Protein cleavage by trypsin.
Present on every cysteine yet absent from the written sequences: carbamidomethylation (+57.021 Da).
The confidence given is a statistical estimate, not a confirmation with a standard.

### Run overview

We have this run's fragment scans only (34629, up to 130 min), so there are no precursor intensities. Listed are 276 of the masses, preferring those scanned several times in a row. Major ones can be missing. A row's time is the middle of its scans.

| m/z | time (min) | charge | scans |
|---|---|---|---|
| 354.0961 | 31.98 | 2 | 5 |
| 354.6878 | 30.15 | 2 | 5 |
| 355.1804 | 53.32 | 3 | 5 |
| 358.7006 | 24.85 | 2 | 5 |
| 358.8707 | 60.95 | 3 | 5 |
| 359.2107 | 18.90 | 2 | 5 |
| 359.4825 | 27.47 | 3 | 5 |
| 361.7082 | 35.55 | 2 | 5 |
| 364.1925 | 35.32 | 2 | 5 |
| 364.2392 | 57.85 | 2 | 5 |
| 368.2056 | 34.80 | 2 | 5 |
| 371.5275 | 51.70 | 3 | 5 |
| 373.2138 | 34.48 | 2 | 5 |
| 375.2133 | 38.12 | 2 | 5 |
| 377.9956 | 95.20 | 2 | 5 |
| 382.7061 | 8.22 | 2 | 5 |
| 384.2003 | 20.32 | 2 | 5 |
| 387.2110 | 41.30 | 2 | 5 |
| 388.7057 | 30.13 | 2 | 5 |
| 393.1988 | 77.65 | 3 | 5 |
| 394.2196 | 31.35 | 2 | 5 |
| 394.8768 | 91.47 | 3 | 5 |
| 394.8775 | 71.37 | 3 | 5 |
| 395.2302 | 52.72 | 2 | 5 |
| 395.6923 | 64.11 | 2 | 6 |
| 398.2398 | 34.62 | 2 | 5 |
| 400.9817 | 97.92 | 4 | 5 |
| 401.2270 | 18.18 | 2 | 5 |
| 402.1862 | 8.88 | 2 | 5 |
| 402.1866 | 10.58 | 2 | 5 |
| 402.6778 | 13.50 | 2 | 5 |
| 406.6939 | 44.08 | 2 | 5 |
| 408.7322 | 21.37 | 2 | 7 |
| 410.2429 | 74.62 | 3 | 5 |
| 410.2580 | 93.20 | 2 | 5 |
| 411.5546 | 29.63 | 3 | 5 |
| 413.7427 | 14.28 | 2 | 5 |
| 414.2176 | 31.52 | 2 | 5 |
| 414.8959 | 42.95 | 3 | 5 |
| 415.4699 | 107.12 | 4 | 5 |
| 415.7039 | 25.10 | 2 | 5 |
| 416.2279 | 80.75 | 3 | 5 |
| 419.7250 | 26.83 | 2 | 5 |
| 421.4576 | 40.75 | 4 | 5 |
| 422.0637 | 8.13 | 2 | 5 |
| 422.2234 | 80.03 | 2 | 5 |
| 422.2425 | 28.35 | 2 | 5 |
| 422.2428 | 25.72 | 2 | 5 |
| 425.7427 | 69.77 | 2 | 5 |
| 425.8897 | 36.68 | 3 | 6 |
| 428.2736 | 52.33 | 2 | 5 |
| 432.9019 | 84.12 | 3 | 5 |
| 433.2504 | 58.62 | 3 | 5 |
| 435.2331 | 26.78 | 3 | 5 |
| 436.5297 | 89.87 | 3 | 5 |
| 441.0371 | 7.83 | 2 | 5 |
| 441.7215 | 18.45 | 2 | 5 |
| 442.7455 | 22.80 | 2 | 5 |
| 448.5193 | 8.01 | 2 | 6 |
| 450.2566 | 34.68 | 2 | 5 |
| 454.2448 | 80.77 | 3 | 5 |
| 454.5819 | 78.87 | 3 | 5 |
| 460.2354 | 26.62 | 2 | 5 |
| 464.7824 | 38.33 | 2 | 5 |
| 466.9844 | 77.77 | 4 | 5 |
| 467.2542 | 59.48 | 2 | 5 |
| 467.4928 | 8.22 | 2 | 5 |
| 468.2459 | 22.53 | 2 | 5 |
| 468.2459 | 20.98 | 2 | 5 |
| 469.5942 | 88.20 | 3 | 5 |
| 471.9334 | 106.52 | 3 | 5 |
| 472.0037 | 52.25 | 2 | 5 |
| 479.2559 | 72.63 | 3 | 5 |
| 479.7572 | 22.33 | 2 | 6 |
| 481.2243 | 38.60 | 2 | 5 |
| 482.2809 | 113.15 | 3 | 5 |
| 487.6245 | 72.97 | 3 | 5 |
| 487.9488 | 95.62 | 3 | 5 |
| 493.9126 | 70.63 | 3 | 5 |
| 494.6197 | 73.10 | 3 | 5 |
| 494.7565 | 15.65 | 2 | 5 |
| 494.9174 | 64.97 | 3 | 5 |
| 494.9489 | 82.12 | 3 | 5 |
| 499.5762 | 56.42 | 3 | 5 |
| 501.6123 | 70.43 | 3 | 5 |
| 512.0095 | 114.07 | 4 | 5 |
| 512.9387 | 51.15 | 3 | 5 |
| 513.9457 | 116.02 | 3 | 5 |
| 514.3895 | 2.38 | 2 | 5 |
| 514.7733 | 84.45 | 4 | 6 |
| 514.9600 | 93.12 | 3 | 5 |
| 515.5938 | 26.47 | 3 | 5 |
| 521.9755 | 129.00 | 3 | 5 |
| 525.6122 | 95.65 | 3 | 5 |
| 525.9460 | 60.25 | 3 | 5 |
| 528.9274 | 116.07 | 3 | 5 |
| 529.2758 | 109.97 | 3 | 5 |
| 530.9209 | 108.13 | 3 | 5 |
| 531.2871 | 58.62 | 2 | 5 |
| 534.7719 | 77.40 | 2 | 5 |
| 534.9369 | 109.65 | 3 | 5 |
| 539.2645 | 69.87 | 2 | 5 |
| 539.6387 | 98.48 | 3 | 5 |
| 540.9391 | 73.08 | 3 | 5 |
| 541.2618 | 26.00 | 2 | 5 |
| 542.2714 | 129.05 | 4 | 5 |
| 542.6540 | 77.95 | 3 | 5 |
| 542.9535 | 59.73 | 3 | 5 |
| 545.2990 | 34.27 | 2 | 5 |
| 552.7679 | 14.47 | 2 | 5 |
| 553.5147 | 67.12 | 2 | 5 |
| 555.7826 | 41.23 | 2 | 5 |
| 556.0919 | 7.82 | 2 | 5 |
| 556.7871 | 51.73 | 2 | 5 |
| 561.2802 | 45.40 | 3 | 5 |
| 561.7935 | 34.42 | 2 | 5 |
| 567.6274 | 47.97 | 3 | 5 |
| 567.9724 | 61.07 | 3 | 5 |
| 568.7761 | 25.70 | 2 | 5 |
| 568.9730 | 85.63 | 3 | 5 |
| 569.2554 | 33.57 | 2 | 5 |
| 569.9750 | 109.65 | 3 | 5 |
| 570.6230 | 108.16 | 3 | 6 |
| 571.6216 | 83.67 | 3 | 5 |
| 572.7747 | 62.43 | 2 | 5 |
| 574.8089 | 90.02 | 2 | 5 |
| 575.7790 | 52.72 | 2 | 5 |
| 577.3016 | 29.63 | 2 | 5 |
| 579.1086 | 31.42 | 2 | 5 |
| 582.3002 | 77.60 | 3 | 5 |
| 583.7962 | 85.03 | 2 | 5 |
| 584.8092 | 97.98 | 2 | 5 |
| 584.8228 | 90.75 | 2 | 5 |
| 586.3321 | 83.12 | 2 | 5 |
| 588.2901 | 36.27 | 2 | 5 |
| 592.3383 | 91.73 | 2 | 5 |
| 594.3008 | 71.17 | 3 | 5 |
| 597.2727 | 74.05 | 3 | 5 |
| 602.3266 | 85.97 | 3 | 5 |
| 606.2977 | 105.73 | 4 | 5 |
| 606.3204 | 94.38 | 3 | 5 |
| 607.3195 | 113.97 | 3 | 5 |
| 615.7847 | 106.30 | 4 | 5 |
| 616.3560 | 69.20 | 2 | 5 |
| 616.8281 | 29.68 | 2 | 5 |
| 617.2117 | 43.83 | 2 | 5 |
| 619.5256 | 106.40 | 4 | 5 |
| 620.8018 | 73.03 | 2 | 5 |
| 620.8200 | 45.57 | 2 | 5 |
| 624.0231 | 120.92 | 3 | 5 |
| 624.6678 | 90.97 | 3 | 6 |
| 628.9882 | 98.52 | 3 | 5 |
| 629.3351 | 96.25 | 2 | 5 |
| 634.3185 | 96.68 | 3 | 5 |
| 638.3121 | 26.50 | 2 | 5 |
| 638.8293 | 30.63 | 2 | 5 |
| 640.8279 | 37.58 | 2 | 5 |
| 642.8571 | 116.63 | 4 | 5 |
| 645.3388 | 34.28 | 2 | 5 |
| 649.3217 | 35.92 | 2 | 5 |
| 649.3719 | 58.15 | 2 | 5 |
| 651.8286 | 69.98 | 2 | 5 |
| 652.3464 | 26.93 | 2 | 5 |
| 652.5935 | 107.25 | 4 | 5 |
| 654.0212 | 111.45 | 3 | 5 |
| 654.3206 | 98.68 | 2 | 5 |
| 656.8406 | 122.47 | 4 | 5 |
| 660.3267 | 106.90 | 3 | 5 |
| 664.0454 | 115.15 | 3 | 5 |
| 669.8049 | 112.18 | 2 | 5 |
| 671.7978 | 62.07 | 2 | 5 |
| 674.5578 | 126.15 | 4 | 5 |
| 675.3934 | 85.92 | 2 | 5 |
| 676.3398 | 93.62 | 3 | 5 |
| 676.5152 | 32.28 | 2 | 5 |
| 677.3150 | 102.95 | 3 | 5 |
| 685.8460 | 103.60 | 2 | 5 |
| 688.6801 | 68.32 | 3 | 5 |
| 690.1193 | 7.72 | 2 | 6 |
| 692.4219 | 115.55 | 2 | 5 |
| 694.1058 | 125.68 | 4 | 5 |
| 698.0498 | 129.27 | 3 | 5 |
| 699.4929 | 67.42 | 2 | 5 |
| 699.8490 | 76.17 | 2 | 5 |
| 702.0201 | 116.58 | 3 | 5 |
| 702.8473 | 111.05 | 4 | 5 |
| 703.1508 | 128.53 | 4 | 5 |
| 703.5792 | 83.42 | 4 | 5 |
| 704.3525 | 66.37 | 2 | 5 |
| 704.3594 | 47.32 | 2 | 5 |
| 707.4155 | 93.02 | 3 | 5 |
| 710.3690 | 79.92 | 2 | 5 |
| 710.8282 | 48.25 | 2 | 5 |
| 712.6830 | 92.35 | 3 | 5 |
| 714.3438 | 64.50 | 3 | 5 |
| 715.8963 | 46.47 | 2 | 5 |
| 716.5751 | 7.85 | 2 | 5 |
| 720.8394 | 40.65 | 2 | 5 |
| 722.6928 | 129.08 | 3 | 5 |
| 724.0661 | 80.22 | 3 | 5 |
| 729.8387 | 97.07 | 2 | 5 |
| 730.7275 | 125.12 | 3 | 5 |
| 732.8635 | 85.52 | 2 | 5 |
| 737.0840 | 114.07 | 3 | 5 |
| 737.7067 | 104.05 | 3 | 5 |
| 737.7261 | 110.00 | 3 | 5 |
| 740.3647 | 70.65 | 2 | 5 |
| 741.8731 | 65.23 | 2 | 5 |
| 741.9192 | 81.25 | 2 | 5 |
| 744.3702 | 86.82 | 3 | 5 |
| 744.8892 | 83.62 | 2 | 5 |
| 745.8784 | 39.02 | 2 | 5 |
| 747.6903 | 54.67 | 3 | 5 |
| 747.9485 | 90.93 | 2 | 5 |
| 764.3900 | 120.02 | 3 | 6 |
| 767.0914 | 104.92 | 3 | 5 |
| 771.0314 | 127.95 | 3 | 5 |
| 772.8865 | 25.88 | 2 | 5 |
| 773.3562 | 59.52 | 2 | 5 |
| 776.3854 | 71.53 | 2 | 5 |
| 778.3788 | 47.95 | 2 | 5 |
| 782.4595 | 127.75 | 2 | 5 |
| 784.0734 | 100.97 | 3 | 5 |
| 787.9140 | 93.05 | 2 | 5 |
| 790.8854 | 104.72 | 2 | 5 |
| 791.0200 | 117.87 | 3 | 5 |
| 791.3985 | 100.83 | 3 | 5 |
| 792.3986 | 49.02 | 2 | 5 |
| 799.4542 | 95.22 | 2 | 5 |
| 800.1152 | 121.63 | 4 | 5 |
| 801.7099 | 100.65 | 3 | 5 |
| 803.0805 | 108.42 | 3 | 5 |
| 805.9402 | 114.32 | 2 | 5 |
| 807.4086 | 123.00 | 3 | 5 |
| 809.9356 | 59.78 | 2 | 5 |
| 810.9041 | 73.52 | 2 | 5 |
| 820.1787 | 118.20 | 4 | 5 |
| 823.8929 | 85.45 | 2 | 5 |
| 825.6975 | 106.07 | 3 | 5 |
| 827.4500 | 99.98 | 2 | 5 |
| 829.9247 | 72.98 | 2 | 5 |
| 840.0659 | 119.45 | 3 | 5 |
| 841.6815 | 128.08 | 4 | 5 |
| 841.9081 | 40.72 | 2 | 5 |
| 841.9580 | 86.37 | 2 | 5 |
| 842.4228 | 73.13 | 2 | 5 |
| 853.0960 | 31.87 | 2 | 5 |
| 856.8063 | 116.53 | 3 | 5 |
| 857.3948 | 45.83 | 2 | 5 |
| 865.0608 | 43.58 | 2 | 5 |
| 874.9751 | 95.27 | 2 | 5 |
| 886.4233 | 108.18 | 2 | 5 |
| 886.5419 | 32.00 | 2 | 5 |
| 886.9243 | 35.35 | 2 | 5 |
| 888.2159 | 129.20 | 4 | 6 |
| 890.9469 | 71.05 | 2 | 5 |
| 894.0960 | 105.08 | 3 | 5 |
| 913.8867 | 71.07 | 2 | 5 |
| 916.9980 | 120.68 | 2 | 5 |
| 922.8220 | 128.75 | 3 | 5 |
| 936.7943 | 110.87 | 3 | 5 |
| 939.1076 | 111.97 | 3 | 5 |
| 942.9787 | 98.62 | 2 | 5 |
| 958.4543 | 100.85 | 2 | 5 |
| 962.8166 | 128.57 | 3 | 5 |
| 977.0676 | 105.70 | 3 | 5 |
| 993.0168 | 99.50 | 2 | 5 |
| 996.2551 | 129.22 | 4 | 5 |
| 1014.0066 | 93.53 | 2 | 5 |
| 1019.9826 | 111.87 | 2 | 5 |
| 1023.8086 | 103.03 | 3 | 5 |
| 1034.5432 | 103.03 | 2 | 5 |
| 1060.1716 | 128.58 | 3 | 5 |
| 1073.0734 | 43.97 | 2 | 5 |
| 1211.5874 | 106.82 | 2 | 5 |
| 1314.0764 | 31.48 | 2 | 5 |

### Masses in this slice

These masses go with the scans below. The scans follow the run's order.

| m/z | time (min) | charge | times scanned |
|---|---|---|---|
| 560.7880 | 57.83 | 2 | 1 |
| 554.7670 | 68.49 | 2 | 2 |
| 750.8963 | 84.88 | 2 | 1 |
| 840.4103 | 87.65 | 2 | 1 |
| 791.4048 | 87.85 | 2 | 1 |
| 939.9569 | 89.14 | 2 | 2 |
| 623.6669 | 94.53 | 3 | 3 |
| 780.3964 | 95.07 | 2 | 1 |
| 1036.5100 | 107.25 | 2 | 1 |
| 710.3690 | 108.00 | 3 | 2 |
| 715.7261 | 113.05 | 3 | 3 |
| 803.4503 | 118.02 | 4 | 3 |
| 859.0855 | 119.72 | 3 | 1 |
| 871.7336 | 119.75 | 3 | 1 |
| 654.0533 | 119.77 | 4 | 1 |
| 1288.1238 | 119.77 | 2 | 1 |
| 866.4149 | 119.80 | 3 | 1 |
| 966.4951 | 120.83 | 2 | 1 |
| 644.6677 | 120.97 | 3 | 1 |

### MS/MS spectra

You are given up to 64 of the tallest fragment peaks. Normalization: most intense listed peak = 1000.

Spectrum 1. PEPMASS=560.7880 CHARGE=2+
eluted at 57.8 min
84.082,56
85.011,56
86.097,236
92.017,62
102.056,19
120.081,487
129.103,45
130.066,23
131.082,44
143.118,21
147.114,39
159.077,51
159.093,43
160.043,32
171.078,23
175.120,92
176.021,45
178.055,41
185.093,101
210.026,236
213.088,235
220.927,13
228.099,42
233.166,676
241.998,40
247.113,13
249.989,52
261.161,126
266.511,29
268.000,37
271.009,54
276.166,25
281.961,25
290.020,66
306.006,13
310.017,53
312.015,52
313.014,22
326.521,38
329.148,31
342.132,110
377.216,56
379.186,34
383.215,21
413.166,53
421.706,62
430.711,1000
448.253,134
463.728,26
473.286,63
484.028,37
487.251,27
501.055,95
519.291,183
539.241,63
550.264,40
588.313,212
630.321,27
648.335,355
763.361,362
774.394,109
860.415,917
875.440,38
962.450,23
Annotation: y1 175.120, y2 276.166, y3 377.216, y4 448.253, y5 519.291, y6 648.335, y7 763.361, y8 860.415, y8 2+ 430.711, y9 2+ 487.251, b2 261.161, y6-H2O 630.321, y8-H2O 2+ 421.706, a2 233.166, internal PD-CO 185.093, internal PD 213.088, internal PDE 342.132, internal PDEA 413.166, Imm-L/I 86.097, Imm-E 102.056, Imm-F 120.081
Peptide call: FLPDEAATTR
Confidence in the match: 99%

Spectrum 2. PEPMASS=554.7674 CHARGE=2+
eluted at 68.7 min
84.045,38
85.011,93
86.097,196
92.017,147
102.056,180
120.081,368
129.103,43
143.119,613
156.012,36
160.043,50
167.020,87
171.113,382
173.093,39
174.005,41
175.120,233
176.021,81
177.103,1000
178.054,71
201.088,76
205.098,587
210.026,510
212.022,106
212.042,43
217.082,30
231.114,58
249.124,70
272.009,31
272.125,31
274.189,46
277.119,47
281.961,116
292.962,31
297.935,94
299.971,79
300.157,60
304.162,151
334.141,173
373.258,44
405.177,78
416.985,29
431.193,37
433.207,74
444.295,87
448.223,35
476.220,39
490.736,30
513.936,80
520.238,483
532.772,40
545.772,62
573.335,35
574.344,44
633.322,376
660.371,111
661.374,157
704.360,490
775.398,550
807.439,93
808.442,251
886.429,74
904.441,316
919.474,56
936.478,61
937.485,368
Annotation: y1 175.120, y2 304.162, y3 433.207, y4 520.238, y5 633.322, y6 704.360, y7 775.398, y8 904.441, b2 205.098, b3 334.141, b4 405.177, b5 476.220, y8-H2O 886.429, a2 177.103, a5 448.223, internal EA-CO 173.093, internal EA 201.088, internal SE 217.082, internal FE-CO 249.124, internal EAA 272.125, internal FE 277.119, Imm-E-H2O 84.045, Imm-L/I 86.097, Imm-E 102.056, Imm-F 120.081
Peptide call: GFEAALSEER
Confidence in the match: 99%
Probably mixed in: AVEFSEAVVR/2 at m/z 553.80, with b2 171.113, y2 274.189, b3 300.157, y3 373.258, y4 444.295, y5 573.335, y6 660.371, y7 807.439, y8 936.478

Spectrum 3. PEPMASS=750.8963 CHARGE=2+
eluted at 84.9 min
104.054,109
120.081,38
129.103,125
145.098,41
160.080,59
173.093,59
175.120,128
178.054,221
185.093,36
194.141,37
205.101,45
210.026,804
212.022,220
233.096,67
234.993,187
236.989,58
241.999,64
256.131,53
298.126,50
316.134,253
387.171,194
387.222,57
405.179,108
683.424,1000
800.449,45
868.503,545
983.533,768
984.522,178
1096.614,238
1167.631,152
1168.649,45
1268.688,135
Annotation: y1 175.120, y6 683.424, y8 868.503, y9 983.533, y10 1096.614, y12 1268.688, b2 233.096, b4 405.179, b3-H2O 316.134, b4-H2O 387.171, a2 205.101, internal TA-CO 145.098, internal TA 173.093, Imm-M 104.054
Peptide call: MTTALDGQPLANIR
Confidence in the match: 99%

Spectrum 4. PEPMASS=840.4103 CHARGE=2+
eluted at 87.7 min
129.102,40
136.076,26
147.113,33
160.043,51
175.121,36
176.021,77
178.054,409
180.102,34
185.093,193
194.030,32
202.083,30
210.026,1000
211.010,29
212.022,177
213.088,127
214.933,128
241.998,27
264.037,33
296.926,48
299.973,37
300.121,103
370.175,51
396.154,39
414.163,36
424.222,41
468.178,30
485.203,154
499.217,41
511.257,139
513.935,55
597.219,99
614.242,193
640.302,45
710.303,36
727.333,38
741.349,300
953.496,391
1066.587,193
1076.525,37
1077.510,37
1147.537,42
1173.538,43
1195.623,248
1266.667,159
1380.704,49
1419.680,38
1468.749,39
Annotation: y1 147.113, y4 424.222, y5 511.257, y6 640.302, y7 741.349, y9 953.496, y10 1066.587, y11 1195.623, y12 1266.667, y13 1380.704, b2 213.088, b3 300.121, b4 414.163, b5 485.203, b6 614.242, b7 727.333, y1-H2O 129.102, b4-H2O 396.154, b5-NH3 468.178, b6-NH3 597.219, b7-NH3 710.303, a2 185.093, internal SN 202.083, internal PSNA 370.175, internal PSNAE 499.217, Imm-Y 136.076
Peptide call: DPSNAEILVTESGGYK
Confidence in the match: 99%

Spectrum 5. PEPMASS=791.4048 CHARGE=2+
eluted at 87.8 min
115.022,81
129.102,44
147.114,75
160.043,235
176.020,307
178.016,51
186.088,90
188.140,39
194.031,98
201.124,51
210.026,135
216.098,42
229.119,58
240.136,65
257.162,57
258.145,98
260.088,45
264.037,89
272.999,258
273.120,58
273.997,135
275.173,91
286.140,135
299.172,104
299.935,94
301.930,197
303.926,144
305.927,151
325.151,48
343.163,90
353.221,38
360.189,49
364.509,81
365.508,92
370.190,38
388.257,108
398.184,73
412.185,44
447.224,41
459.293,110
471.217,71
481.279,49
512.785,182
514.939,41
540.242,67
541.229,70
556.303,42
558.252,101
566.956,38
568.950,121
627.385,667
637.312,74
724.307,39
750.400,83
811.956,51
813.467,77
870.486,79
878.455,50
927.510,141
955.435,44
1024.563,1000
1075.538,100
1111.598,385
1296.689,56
Annotation: y1 147.114, y2 275.173, y3 388.257, y4 459.293, y6 627.385, y7 813.467, y8 870.486, y9 927.510, y10 1024.563, y10 2+ 512.785, y11 1111.598, y11 2+ 556.303, y13 1296.689, b3 286.140, b4 343.163, b5 471.217, b6 558.252, b10 955.435, y1-H2O 129.102, y2-H2O 257.162, b4-H2O 325.151, b6-H2O 540.242, b6-NH3 541.229, a3 258.145, internal GQ 186.088, internal DL-CO 201.124, internal QS 216.098, internal DL 229.119, internal PAA 240.136, internal GQS 273.120, internal LGQ 299.172, internal PAAL 353.221, internal PGGW 398.184, internal PAALQ 481.279
Peptide call: GDLGQSPGGWPAALQK
Confidence in the match: 99%

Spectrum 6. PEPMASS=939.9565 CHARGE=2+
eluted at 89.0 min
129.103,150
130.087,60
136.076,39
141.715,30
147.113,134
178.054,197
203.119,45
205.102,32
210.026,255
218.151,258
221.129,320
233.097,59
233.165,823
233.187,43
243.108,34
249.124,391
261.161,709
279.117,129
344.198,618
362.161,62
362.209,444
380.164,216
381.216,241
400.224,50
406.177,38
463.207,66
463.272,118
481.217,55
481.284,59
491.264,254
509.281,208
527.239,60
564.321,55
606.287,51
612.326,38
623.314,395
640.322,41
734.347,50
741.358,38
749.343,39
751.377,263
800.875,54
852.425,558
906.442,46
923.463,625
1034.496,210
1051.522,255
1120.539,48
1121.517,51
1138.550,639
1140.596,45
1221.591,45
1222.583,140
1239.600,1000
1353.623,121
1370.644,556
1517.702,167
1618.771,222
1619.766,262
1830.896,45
Annotation: y1 147.113, y2 218.151, y3 381.216, y5 623.314, y6 751.377, y7 852.425, y8 923.463, y9 1051.522, y10 1138.550, y11 1239.600, y13 1517.702, y14 1618.771, b2 261.161, b3 362.209, b4 509.281, b5 640.322, b6 741.358, b12 1370.644, y1-H2O 129.103, y1-NH3 130.087, y5-NH3 606.287, y6-NH3 734.347, y8-NH3 906.442, y9-NH3 1034.496, y10-H2O 1120.539, y10-NH3 1121.517, y11-H2O 1221.591, y11-NH3 1222.583, y14-H2O 2+ 800.875, b3-H2O 344.198, b4-H2O 491.264, b12-NH3 1353.623, a2 233.165, a4 481.284, a5 612.326, internal MT-CO 205.102, internal TF-CO 221.129, internal MT 233.097, internal QN 243.108, internal TF 249.124, internal FM 279.117, internal TFM 380.164, internal NQY 406.177, internal TFMT 481.217, Imm-Y 136.076, y14 isotope 1619.766
Peptide call: FITFMTSQATQNQYAK
Confidence in the match: 99%

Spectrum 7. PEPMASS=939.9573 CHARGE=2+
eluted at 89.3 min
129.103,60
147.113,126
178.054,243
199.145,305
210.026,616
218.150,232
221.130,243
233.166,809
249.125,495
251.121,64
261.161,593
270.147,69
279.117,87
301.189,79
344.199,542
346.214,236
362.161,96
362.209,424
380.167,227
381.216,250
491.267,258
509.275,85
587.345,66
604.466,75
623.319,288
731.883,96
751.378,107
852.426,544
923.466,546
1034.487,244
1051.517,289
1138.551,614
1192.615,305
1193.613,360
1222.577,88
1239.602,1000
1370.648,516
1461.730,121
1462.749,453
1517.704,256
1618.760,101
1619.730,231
The same precursor as scan 6 and at about the same time. Shared peaks include that scan's y6, y7, y8, y9, y10, y11, y13 and y14.
Annotation: y1 147.113, y2 218.150, y3 381.216, y5 623.319, y6 751.378, y7 852.426, y8 923.466, y9 1051.517, y10 1138.551, y11 1239.602, y13 1517.704, y14 1618.760, b2 261.161, b3 362.209, b4 509.275, b12 1370.648, y1-H2O 129.103, y9-NH3 1034.487, y11-NH3 1222.577, b3-H2O 344.199, b4-H2O 491.267, a2 233.166, internal TF-CO 221.130, internal TF 249.125, internal FM-CO 251.121, internal FM 279.117, internal TFM 380.167
Peptide call: FITFMTSQATQNQYAK
Confidence in the match: 99%

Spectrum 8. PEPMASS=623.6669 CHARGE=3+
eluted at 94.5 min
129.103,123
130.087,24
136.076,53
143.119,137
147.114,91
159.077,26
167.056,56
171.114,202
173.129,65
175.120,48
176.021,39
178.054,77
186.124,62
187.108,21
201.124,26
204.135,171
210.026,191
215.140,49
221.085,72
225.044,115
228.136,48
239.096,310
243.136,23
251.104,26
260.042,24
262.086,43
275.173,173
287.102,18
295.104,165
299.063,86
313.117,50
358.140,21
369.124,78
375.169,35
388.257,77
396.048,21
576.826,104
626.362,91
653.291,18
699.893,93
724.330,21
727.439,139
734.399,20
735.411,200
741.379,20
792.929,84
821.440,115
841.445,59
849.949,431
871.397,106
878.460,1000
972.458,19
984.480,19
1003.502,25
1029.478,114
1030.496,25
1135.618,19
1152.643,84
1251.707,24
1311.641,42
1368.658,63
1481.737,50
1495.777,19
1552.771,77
Annotation: y1 147.114, y2 204.135, y3 275.173, y4 388.257, y7 727.439, y11 1152.643, y11 2+ 576.826, y12 1251.707, y12 2+ 626.362, y13 2+ 699.893, y14 2+ 735.411, y15 2+ 792.929, y16 2+ 821.440, y17 2+ 849.949, y18 2+ 878.460, b2 171.114, b3 228.136, b15 1481.737, b15 2+ 741.379, y1-H2O 129.103, y1-NH3 130.087, y2-H2O 186.124, y2-NH3 187.108, y11-NH3 1135.618, a2 143.119, internal IE-CO 215.140, internal IE 243.136, internal GGGD 287.102
Peptide call: LGGGDAFVGPRDPIELAGK
Confidence in the match: 99%

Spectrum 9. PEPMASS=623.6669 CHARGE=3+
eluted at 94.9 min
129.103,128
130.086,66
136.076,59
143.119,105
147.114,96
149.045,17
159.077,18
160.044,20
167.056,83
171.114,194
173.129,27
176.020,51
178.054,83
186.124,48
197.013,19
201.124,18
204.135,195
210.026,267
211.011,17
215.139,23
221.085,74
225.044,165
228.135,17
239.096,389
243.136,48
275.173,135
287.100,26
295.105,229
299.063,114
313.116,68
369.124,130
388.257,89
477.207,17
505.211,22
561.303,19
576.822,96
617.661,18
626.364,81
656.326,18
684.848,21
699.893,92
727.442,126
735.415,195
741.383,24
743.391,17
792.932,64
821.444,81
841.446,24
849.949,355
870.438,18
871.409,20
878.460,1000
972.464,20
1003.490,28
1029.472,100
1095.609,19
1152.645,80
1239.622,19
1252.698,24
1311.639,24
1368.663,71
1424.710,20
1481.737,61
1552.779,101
Same precursor as scan 8 and at about the same time. Recurring here: that scan's y11 2+, y12 2+, y13 2+, y14 2+, y15 2+, y16 2+, y17 2+ and y18 2+.
Annotation: y1 147.114, y2 204.135, y3 275.173, y4 388.257, y7 727.442, y10 1095.609, y11 1152.645, y11 2+ 576.822, y12 2+ 626.364, y13 2+ 699.893, y14 2+ 735.415, y15 2+ 792.932, y16 2+ 821.444, y17 2+ 849.949, y18 2+ 878.460, b2 171.114, b3 228.135, b13 1239.622, b15 1481.737, b15 2+ 741.383, y1-H2O 129.103, y1-NH3 130.086, y2-H2O 186.124, y17-NH3 2+ 841.446, a2 143.119, parent-H2O 3+ 617.661, internal IE-CO 215.139, internal IE 243.136, internal GGGD 287.100
Peptide call: LGGGDAFVGPRDPIELAGK
Confidence in the match: 99%

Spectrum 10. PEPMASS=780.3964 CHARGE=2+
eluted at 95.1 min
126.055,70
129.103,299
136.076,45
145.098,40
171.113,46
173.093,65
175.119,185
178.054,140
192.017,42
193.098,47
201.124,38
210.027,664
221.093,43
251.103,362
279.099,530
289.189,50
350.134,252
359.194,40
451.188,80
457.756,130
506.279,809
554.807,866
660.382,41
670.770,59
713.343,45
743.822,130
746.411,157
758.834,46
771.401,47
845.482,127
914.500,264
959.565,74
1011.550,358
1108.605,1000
Annotation: y1 175.119, y8 914.500, y8 2+ 457.756, y9 1011.550, y9 2+ 506.279, y10 1108.605, y10 2+ 554.807, b2 279.099, b3 350.134, b4 451.188, a2 251.103, internal AT-CO 145.098, internal AT 173.093, Imm-Y 136.076
Peptide call: DYATPPPEATLLDR at M+1
Confidence in the match: 90%

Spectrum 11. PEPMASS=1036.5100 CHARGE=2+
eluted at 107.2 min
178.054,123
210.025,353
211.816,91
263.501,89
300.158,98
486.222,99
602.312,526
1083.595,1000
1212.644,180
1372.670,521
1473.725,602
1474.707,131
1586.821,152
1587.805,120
Annotation: y5 602.312, y10 1083.595, y11 1212.644, y12 1372.670, y13 1473.725, y14 1586.821, b5 486.222, internal GEL 300.158
Peptide call: ADGELLTCEPATVLPMAQR
Confidence in the match: 90%

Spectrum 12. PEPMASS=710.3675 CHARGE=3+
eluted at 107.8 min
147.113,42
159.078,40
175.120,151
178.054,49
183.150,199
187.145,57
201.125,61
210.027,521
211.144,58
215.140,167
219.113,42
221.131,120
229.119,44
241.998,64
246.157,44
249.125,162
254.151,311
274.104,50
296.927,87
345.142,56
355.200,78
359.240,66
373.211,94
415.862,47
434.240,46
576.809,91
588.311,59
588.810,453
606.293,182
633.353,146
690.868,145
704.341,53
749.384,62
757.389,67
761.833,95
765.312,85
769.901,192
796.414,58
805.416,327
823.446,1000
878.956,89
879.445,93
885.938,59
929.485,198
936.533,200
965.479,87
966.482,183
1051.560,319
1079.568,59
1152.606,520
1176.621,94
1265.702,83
Annotation: y1 175.120, y2 246.157, y3 359.240, y7 823.446, y8 936.533, y9 1051.560, y10 1152.606, y10 2+ 576.809, y11 1265.702, y11 2+ 633.353, y12 2+ 690.868, y14 2+ 769.901, y15 2+ 805.416, y16 2+ 878.956, y17 2+ 929.485, b2 159.078, b4 373.211, b8 749.384, b17 2+ 885.938, y15-H2O 2+ 796.414, b3-H2O 254.151, b4-H2O 355.200, internal LP-CO 183.150, internal TI-CO 187.145, internal DI-CO 201.125, internal LP 211.144, internal TI 215.140, internal FA 219.113, internal TF-CO 221.131, internal DI 229.119, internal TF 249.125, internal GTD 274.104, internal AGTD 345.142
Peptide call: GTITFAGTDITDLPTHEIAR
Confidence in the match: 99%

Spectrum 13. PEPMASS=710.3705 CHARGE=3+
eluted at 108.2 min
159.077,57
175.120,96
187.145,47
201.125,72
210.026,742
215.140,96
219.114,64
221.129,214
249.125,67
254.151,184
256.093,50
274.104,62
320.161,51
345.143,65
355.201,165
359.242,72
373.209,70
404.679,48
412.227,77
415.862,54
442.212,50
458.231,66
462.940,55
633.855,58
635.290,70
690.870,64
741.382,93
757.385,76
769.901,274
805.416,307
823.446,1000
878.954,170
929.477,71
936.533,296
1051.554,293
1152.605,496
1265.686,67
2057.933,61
The same precursor as scan 12 and at about the same time. Shared peaks include that scan's y9, y10, y11, y12 2+, y14 2+, y15 2+, y16 2+ and y17 2+.
Annotation: y1 175.120, y3 359.242, y7 823.446, y7 2+ 412.227, y8 936.533, y9 1051.554, y10 1152.605, y11 1265.686, y12 2+ 690.870, y13 2+ 741.382, y14 2+ 769.901, y15 2+ 805.416, y16 2+ 878.954, y17 2+ 929.477, b2 159.077, b4 373.209, b3-H2O 254.151, b4-H2O 355.201, internal TI-CO 187.145, internal TI 215.140, internal FA 219.114, internal TF-CO 221.129, internal TF 249.125, internal GTD-H2O 256.093, internal GTD 274.104, internal TFA 320.161, internal AGTD 345.143
Peptide call: GTITFAGTDITDLPTHEIAR
Confidence in the match: 99%

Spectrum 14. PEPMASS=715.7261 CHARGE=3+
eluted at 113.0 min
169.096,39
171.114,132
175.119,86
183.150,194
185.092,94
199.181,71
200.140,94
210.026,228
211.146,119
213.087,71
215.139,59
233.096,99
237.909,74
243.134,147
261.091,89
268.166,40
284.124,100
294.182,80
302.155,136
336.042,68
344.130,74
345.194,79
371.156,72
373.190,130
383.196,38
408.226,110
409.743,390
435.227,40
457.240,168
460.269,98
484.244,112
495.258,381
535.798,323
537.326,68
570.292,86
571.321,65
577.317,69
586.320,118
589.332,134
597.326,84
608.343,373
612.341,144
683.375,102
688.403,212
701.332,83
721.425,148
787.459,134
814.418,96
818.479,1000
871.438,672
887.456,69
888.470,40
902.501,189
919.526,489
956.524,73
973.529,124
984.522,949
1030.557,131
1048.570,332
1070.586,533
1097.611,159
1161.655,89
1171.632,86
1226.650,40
Annotation: y2 294.182, y3 408.226, y4 495.258, y5 608.343, y6 721.425, y7 818.479, y7 2+ 409.743, y8 919.526, y8 2+ 460.269, y9 1048.570, y10 1161.655, b2 171.114, b3 302.155, b4 373.190, b9 871.438, b10 984.522, b11 1097.611, b12 1226.650, y8-NH3 902.501, y9-H2O 1030.557, a4 345.194, a10 956.524, internal PI-CO 183.150, internal PS 185.092, internal AK 200.140, internal PI 211.146, internal EI-CO 215.139, internal EI 243.134, internal PSGE 371.156, internal PSGEI 484.244, internal PSGEII 597.326
Peptide call: GLMAKPSGEIIETPIISNFK
Confidence in the match: 99%

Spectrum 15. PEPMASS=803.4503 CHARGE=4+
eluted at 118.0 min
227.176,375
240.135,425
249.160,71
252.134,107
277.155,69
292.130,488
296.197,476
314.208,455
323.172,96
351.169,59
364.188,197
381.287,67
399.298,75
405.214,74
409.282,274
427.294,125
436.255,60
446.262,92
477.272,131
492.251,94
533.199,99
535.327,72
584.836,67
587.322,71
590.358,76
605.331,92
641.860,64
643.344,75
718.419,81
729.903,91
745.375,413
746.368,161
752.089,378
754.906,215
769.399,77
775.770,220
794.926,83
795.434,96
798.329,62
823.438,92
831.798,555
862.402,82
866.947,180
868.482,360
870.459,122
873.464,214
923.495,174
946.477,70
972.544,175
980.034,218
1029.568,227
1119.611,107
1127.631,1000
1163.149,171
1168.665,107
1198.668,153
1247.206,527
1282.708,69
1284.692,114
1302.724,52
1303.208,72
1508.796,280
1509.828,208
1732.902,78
Annotation: y4 446.262, y7 745.375, y8 873.464, y9 972.544, y11 1168.665, y11 2+ 584.836, y12 1282.708, y12 2+ 641.860, y14 1508.796, y14 2+ 754.906, y15 2+ 823.438, y16 1732.902, y16 2+ 866.947, y17 2+ 923.495, y18 2+ 980.034, y19 2+ 1029.568, y21 2+ 1127.631, y21 3+ 752.089, y22 2+ 1163.149, y22 3+ 775.770, y23 2+ 1198.668, y24 2+ 1247.206, y24 3+ 831.798, b2 227.176, b3 314.208, b4 427.294, b5 590.358, b6 718.419, y7-H2O 2+ 364.188, y25-NH3 2+ 1302.724, b3-H2O 296.197, b4-H2O 409.282, a4 399.298, internal PAA 240.135, internal LY-CO 249.160, internal LY 277.155, internal YQ 292.130, internal LYQ 405.214, internal PAAPV 436.255, internal ISLY 477.272, internal SLYQ 492.251, internal PAAPVV 535.327
Peptide call: IISLYQPAAPVVLISHPENPVVKPSDLEGK
Confidence in the match: 99%

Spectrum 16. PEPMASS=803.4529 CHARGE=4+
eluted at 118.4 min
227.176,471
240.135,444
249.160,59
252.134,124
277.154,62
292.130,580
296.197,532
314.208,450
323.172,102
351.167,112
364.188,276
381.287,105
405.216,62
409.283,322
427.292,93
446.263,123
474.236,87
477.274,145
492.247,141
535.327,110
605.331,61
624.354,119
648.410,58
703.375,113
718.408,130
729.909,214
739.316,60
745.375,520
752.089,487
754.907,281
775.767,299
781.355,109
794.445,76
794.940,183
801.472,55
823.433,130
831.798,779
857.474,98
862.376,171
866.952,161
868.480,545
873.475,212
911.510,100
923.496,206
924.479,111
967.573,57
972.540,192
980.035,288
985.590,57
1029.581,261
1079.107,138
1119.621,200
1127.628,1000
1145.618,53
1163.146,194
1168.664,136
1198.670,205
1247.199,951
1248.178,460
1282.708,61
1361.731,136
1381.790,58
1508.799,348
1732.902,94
The same precursor as scan 15 and at about the same time. Recurring here: that scan's y19 2+, y21 2+, y21 3+, y22 2+, y22 3+, y23 2+, y24 2+ and y24 3+.
Annotation: y4 446.263, y7 745.375, y8 873.475, y9 972.540, y11 1168.664, y12 1282.708, y14 1508.799, y14 2+ 754.907, y15 2+ 823.433, y16 1732.902, y16 2+ 866.952, y17 2+ 923.496, y18 2+ 980.035, y19 2+ 1029.581, y20 2+ 1079.107, y21 2+ 1127.628, y21 3+ 752.089, y22 2+ 1163.146, y22 3+ 775.767, y23 2+ 1198.670, y24 2+ 1247.199, y24 3+ 831.798, b2 227.176, b3 314.208, b4 427.292, b6 718.408, y7-H2O 2+ 364.188, b3-H2O 296.197, b4-H2O 409.283, internal PAA 240.135, internal LY-CO 249.160, internal LY 277.154, internal YQ 292.130, internal LYQ 405.216, internal ISLY 477.274, internal SLYQ 492.247, internal PAAPVV 535.327
Peptide call: IISLYQPAAPVVLISHPENPVVKPSDLEGK
Confidence in the match: 99%

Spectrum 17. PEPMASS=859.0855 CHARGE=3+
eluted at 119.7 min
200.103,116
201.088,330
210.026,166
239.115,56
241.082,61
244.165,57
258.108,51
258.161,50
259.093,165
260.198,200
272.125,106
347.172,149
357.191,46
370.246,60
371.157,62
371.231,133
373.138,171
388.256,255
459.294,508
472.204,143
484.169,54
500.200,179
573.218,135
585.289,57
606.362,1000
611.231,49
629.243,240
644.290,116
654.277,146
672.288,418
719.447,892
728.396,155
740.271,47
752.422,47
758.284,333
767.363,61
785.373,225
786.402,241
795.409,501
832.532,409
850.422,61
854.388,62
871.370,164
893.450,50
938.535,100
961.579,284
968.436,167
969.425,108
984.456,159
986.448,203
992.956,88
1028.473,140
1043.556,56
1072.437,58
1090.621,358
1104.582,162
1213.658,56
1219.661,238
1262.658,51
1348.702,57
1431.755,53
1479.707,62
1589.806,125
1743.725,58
Annotation: y2 260.198, y3 388.256, y4 459.294, y5 606.362, y6 719.447, y7 832.532, y8 961.579, y9 1090.621, y10 1219.661, y11 1348.702, y14 1589.806, y14 2+ 795.409, b2 201.088, b3 272.125, b6 573.218, b7 672.288, b8 785.373, b10 986.448, b17 1743.725, y3-H2O 370.246, y3-NH3 371.231, y14-H2O 2+ 786.402, b7-H2O 654.277, b8-H2O 767.363, b9-H2O 854.388, b10-H2O 968.436, b10-NH3 969.425, a7 644.290, internal AQ 200.103, internal EE-H2O 241.082, internal EAG 258.108, internal EE 259.093, internal FAQ 347.172, internal PGSE 371.157, internal AGED 373.138, internal PGSEE 500.200, internal PGSEEE 629.243
Peptide call: AEAGEDVLSNPGSEEEEILFAQIK
Confidence in the match: 99%

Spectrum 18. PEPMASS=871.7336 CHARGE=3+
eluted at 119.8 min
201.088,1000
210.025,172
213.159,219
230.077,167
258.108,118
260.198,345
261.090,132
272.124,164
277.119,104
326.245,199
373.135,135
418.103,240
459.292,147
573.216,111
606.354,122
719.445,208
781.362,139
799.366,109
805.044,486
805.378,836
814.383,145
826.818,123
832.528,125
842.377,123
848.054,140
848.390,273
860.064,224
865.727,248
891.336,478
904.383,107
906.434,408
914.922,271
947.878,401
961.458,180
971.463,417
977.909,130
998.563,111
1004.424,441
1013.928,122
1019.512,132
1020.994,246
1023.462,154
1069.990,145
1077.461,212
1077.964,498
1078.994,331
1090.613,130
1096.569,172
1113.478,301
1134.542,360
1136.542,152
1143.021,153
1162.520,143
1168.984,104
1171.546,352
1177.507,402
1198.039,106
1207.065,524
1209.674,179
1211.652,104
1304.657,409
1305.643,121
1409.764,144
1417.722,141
Against scan 17, the neutral mass is about 37.94 Da heavier. The peaks in common include that scan's b3, b6, y2, y4, y5, y6, y7 and y9. Shifted by that mass, divided by the ion's charge: scan 17's y14 2+ to 814.383.
Annotation: y2 260.198, y4 459.292, y5 606.354, y6 719.445, y7 832.528, y9 1090.613, y14 2+ 814.383, y16 2+ 914.922, y17 2+ 971.463, y18 2+ 1020.994, y20 2+ 1143.021, y21 2+ 1171.546, y21 3+ 781.362, y22 2+ 1207.065, y22 3+ 805.044, y23 3+ 848.054, b2 201.088, b3 272.124, b6 573.216, y14-H2O 2+ 805.378, y19-NH3 2+ 1069.990, y21-H2O 2+ 1162.520, y22-H2O 2+ 1198.039, parent-H2O 3+ 865.727, internal EAG 258.108, internal AGED 373.135, y23 3+ isotope 848.390
Peptide call: AEAGEDVLSNPGSEEEEILFAQIK with a calcium ion in place of two protons (+37.947 Da); the site is not settled
Confidence in the match: 90%

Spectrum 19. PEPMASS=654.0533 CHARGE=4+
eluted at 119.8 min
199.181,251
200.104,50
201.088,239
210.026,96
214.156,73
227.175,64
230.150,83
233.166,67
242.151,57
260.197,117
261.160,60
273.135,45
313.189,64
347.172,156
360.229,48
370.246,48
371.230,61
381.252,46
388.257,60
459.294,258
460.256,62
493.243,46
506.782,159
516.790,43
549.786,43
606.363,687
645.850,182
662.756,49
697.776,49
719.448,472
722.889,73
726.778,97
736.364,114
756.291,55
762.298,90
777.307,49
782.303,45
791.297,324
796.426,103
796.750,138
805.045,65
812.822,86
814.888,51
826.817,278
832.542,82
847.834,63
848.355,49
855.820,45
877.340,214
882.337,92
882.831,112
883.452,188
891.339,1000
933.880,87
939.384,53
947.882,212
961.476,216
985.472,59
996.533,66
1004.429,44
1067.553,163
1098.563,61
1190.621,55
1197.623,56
Annotation: y2 260.197, y3 388.257, y4 459.294, y4 2+ 230.150, y5 606.363, y6 719.448, y6 2+ 360.229, b2 201.088, y3-H2O 370.246, y3-NH3 371.230, internal AQI 313.189, internal FAQ 347.172, internal LFAQ 460.256
Peptide call: AEAGEDVLSNPGSEEEEILFAQIK + a calcium ion in place of two protons (+37.947 Da) (site open)
Confidence in the match: 40%
Runners-up: another sequence or form [60%]

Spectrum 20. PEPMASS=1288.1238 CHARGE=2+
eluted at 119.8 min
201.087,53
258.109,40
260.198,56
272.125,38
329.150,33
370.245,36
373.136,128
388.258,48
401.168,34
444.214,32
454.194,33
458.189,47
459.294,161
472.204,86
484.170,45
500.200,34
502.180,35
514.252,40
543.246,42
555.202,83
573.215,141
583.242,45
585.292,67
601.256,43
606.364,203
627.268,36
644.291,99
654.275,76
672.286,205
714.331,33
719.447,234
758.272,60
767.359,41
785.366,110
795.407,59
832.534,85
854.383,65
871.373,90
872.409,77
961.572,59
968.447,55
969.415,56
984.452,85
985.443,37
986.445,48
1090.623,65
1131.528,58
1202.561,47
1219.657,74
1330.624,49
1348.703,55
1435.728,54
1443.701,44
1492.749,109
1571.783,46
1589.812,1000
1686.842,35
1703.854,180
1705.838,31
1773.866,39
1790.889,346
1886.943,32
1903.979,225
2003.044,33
The same neutral mass as scan 17, at another charge and at about the same time. Recurring here: scan 17's y6, y7, y8, y9, y10, y11, y14 and y14 2+.
Annotation: y2 260.198, y3 388.258, y4 459.294, y5 606.364, y6 719.447, y7 832.534, y8 961.572, y9 1090.623, y10 1219.657, y11 1348.703, y12 1435.728, y13 1492.749, y14 1589.812, y14 2+ 795.407, y15 1703.854, y16 1790.889, y17 1903.979, y18 2003.044, b2 201.087, b3 272.125, b4 329.150, b5 458.189, b6 573.215, b7 672.286, b8 785.366, b9 872.409, b10 986.445, y3-H2O 370.245, y14-H2O 1571.783, y15-NH3 1686.842, y16-NH3 1773.866, y17-NH3 1886.943, b6-H2O 555.202, b7-H2O 654.275, b8-H2O 767.359, b9-H2O 854.383, b10-H2O 968.447, b10-NH3 969.415, a7 644.291, internal EAG 258.109, internal AGED 373.136, internal GEDV 401.168, internal PGSEE 500.200
Peptide call: AEAGEDVLSNPGSEEEEILFAQIK
Confidence in the match: 99%

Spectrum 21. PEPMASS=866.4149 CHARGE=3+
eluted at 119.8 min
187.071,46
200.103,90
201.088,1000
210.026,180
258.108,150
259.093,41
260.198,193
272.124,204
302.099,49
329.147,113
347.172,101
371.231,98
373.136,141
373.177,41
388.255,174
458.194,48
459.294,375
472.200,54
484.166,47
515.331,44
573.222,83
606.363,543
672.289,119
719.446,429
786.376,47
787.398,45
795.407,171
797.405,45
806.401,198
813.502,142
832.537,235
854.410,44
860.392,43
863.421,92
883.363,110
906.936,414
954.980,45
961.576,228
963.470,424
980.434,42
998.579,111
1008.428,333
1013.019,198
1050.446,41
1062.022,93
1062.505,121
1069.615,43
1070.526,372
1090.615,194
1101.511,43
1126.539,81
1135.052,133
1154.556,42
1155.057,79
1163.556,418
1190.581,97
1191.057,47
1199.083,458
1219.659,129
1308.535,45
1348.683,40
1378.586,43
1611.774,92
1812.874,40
Relative to scan 17, this peptide measures about 21.99 Da heavier. The peaks in common include that scan's y3, y4, y5, y6, y7, y8, y9 and y10. Shifted by that mass, divided by the ion's charge: scan 17's y14 to 1611.774, y14 2+ to 806.401.
Annotation: y2 260.198, y3 388.255, y4 459.294, y5 606.363, y6 719.446, y7 832.537, y8 961.576, y9 1090.615, y10 1219.659, y14 1611.774, y14 2+ 806.401, y15 2+ 863.421, y16 1812.874, y16 2+ 906.936, y17 2+ 963.470, y18 2+ 1013.019, y19 2+ 1070.526, y20 2+ 1135.052, y21 2+ 1163.556, y22 2+ 1199.083, b2 201.088, b3 272.124, b4 329.147, b5 458.194, b6 573.222, b7 672.289, b14 1378.586, y3-NH3 371.231, y14-H2O 2+ 797.405, y15-H2O 2+ 854.410, y17-NH3 2+ 954.980, y19-NH3 2+ 1062.022, y20-NH3 2+ 1126.539, y21-H2O 2+ 1154.556, y21-NH3 2+ 1155.057, y22-NH3 2+ 1190.581, internal GE 187.071, internal AQ 200.103, internal EAG 258.108, internal EE 259.093, internal GED 302.099, internal FAQ 347.172, internal AGED 373.136
Peptide call: AEAGEDVLSNPGSEEEEILFAQIK with a sodium ion in place of a proton (+21.982 Da); the site is not settled
Confidence in the match: 90%

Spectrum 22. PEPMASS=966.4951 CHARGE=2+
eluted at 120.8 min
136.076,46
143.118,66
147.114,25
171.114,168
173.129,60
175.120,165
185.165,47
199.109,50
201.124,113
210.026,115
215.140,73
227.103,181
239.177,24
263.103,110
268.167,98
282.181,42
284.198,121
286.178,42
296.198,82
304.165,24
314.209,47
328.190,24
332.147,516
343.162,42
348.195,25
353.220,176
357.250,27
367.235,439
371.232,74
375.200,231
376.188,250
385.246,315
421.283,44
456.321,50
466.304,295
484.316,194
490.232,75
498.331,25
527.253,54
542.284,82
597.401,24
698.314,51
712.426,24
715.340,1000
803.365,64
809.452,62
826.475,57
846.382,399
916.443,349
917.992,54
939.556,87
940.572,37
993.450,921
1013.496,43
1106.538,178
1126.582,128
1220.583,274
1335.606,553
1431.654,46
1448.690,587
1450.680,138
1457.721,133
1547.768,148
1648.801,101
Annotation: y1 175.120, y2 304.165, y3 375.200, y4 490.232, y6 715.340, y7 846.382, y8 993.450, y9 1106.538, y10 1220.583, y11 1335.606, y12 1448.690, y13 1547.768, y14 1648.801, b2 171.114, b3 284.198, b4 385.246, b5 484.316, b6 597.401, b7 712.426, b8 826.475, b9 939.556, y6-NH3 698.314, y12-NH3 1431.654, b4-H2O 367.235, b5-H2O 466.304, b8-NH3 809.452, a2 143.118, a4 357.250, a5 456.321, internal TV-CO 173.129, internal TV 201.124, internal LT 215.140, internal ALT-H2O 268.167, internal ALT 286.178, internal LTV-H2O 296.198, internal LTV 314.209, internal VID 328.190, internal IDN 343.162
Peptide call: VALTVIDNIFMPQDAER
Confidence in the match: 95%

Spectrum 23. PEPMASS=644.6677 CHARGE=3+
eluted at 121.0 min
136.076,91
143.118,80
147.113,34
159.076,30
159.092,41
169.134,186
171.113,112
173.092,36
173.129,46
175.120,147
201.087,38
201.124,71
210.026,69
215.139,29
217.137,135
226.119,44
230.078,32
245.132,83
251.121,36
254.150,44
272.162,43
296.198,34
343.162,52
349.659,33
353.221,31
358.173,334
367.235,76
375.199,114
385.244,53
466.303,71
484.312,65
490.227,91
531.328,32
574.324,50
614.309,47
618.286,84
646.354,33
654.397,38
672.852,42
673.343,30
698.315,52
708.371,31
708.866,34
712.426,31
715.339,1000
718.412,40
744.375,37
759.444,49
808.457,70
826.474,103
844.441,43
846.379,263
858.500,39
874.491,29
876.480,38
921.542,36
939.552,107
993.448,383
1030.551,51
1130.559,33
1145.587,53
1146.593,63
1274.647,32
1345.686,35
Same neutral mass as scan 22, at another charge and at about the same time. Shared peaks include that scan's b8, b9, y1, y3, y4, y6, y7 and y8.
Annotation: y1 175.120, y3 375.199, y4 490.227, y5 618.286, y6 715.339, y6 2+ 358.173, y7 846.379, y8 993.448, b2 171.113, b4 385.244, b5 484.312, b7 712.426, b8 826.474, b9 939.552, y6-NH3 698.315, y6-NH3 2+ 349.659, b4-H2O 367.235, b5-H2O 466.303, b8-H2O 808.457, b9-H2O 921.542, a2 143.118, internal AE-CO 173.092, internal TV-CO 173.129, internal AE 201.087, internal TV 201.124, internal LT 215.139, internal PQ 226.119, internal DN 230.078, internal IDN 343.162
Peptide call: VALTVIDNIFMPQDAER
Confidence in the match: 95%
Probably mixed in: LMASLAAQDGDVIDDKLR/3 at m/z 644.34, with b2 245.132, y4 531.328, y5 646.354, y9 1030.551, y10 1145.587

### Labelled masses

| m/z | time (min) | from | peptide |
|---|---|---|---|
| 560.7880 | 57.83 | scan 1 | FLPDEAATTR |
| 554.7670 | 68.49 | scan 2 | GFEAALSEER |
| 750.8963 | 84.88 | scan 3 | MTTALDGQPLANIR |
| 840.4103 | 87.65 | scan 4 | DPSNAEILVTESGGYK |
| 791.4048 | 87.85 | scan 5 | GDLGQSPGGWPAALQK |
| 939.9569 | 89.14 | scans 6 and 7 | FITFMTSQATQNQYAK |
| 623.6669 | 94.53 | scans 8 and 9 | LGGGDAFVGPRDPIELAGK |
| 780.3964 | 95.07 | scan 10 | DYATPPPEATLLDR at M+1 |
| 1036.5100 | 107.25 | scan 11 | ADGELLTCEPATVLPMAQR |
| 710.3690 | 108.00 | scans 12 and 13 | GTITFAGTDITDLPTHEIAR |
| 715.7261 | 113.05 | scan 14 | GLMAKPSGEIIETPIISNFK |
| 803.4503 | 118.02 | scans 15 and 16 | IISLYQPAAPVVLISHPENPVVKPSDLEGK |
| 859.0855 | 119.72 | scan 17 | AEAGEDVLSNPGSEEEEILFAQIK |
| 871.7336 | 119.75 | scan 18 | AEAGEDVLSNPGSEEEEILFAQIK, carrying a calcium ion in place of two protons (+37.947 Da) at an undetermined site |
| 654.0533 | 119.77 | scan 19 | AEAGEDVLSNPGSEEEEILFAQIK with a calcium ion in place of two protons (+37.947 Da); the site is not settled (only a guess) |
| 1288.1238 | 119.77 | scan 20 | AEAGEDVLSNPGSEEEEILFAQIK |
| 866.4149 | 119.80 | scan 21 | AEAGEDVLSNPGSEEEEILFAQIK, carrying a sodium ion in place of a proton (+21.982 Da) at an undetermined site |
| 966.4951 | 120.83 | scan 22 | VALTVIDNIFMPQDAER |
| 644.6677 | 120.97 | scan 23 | VALTVIDNIFMPQDAER |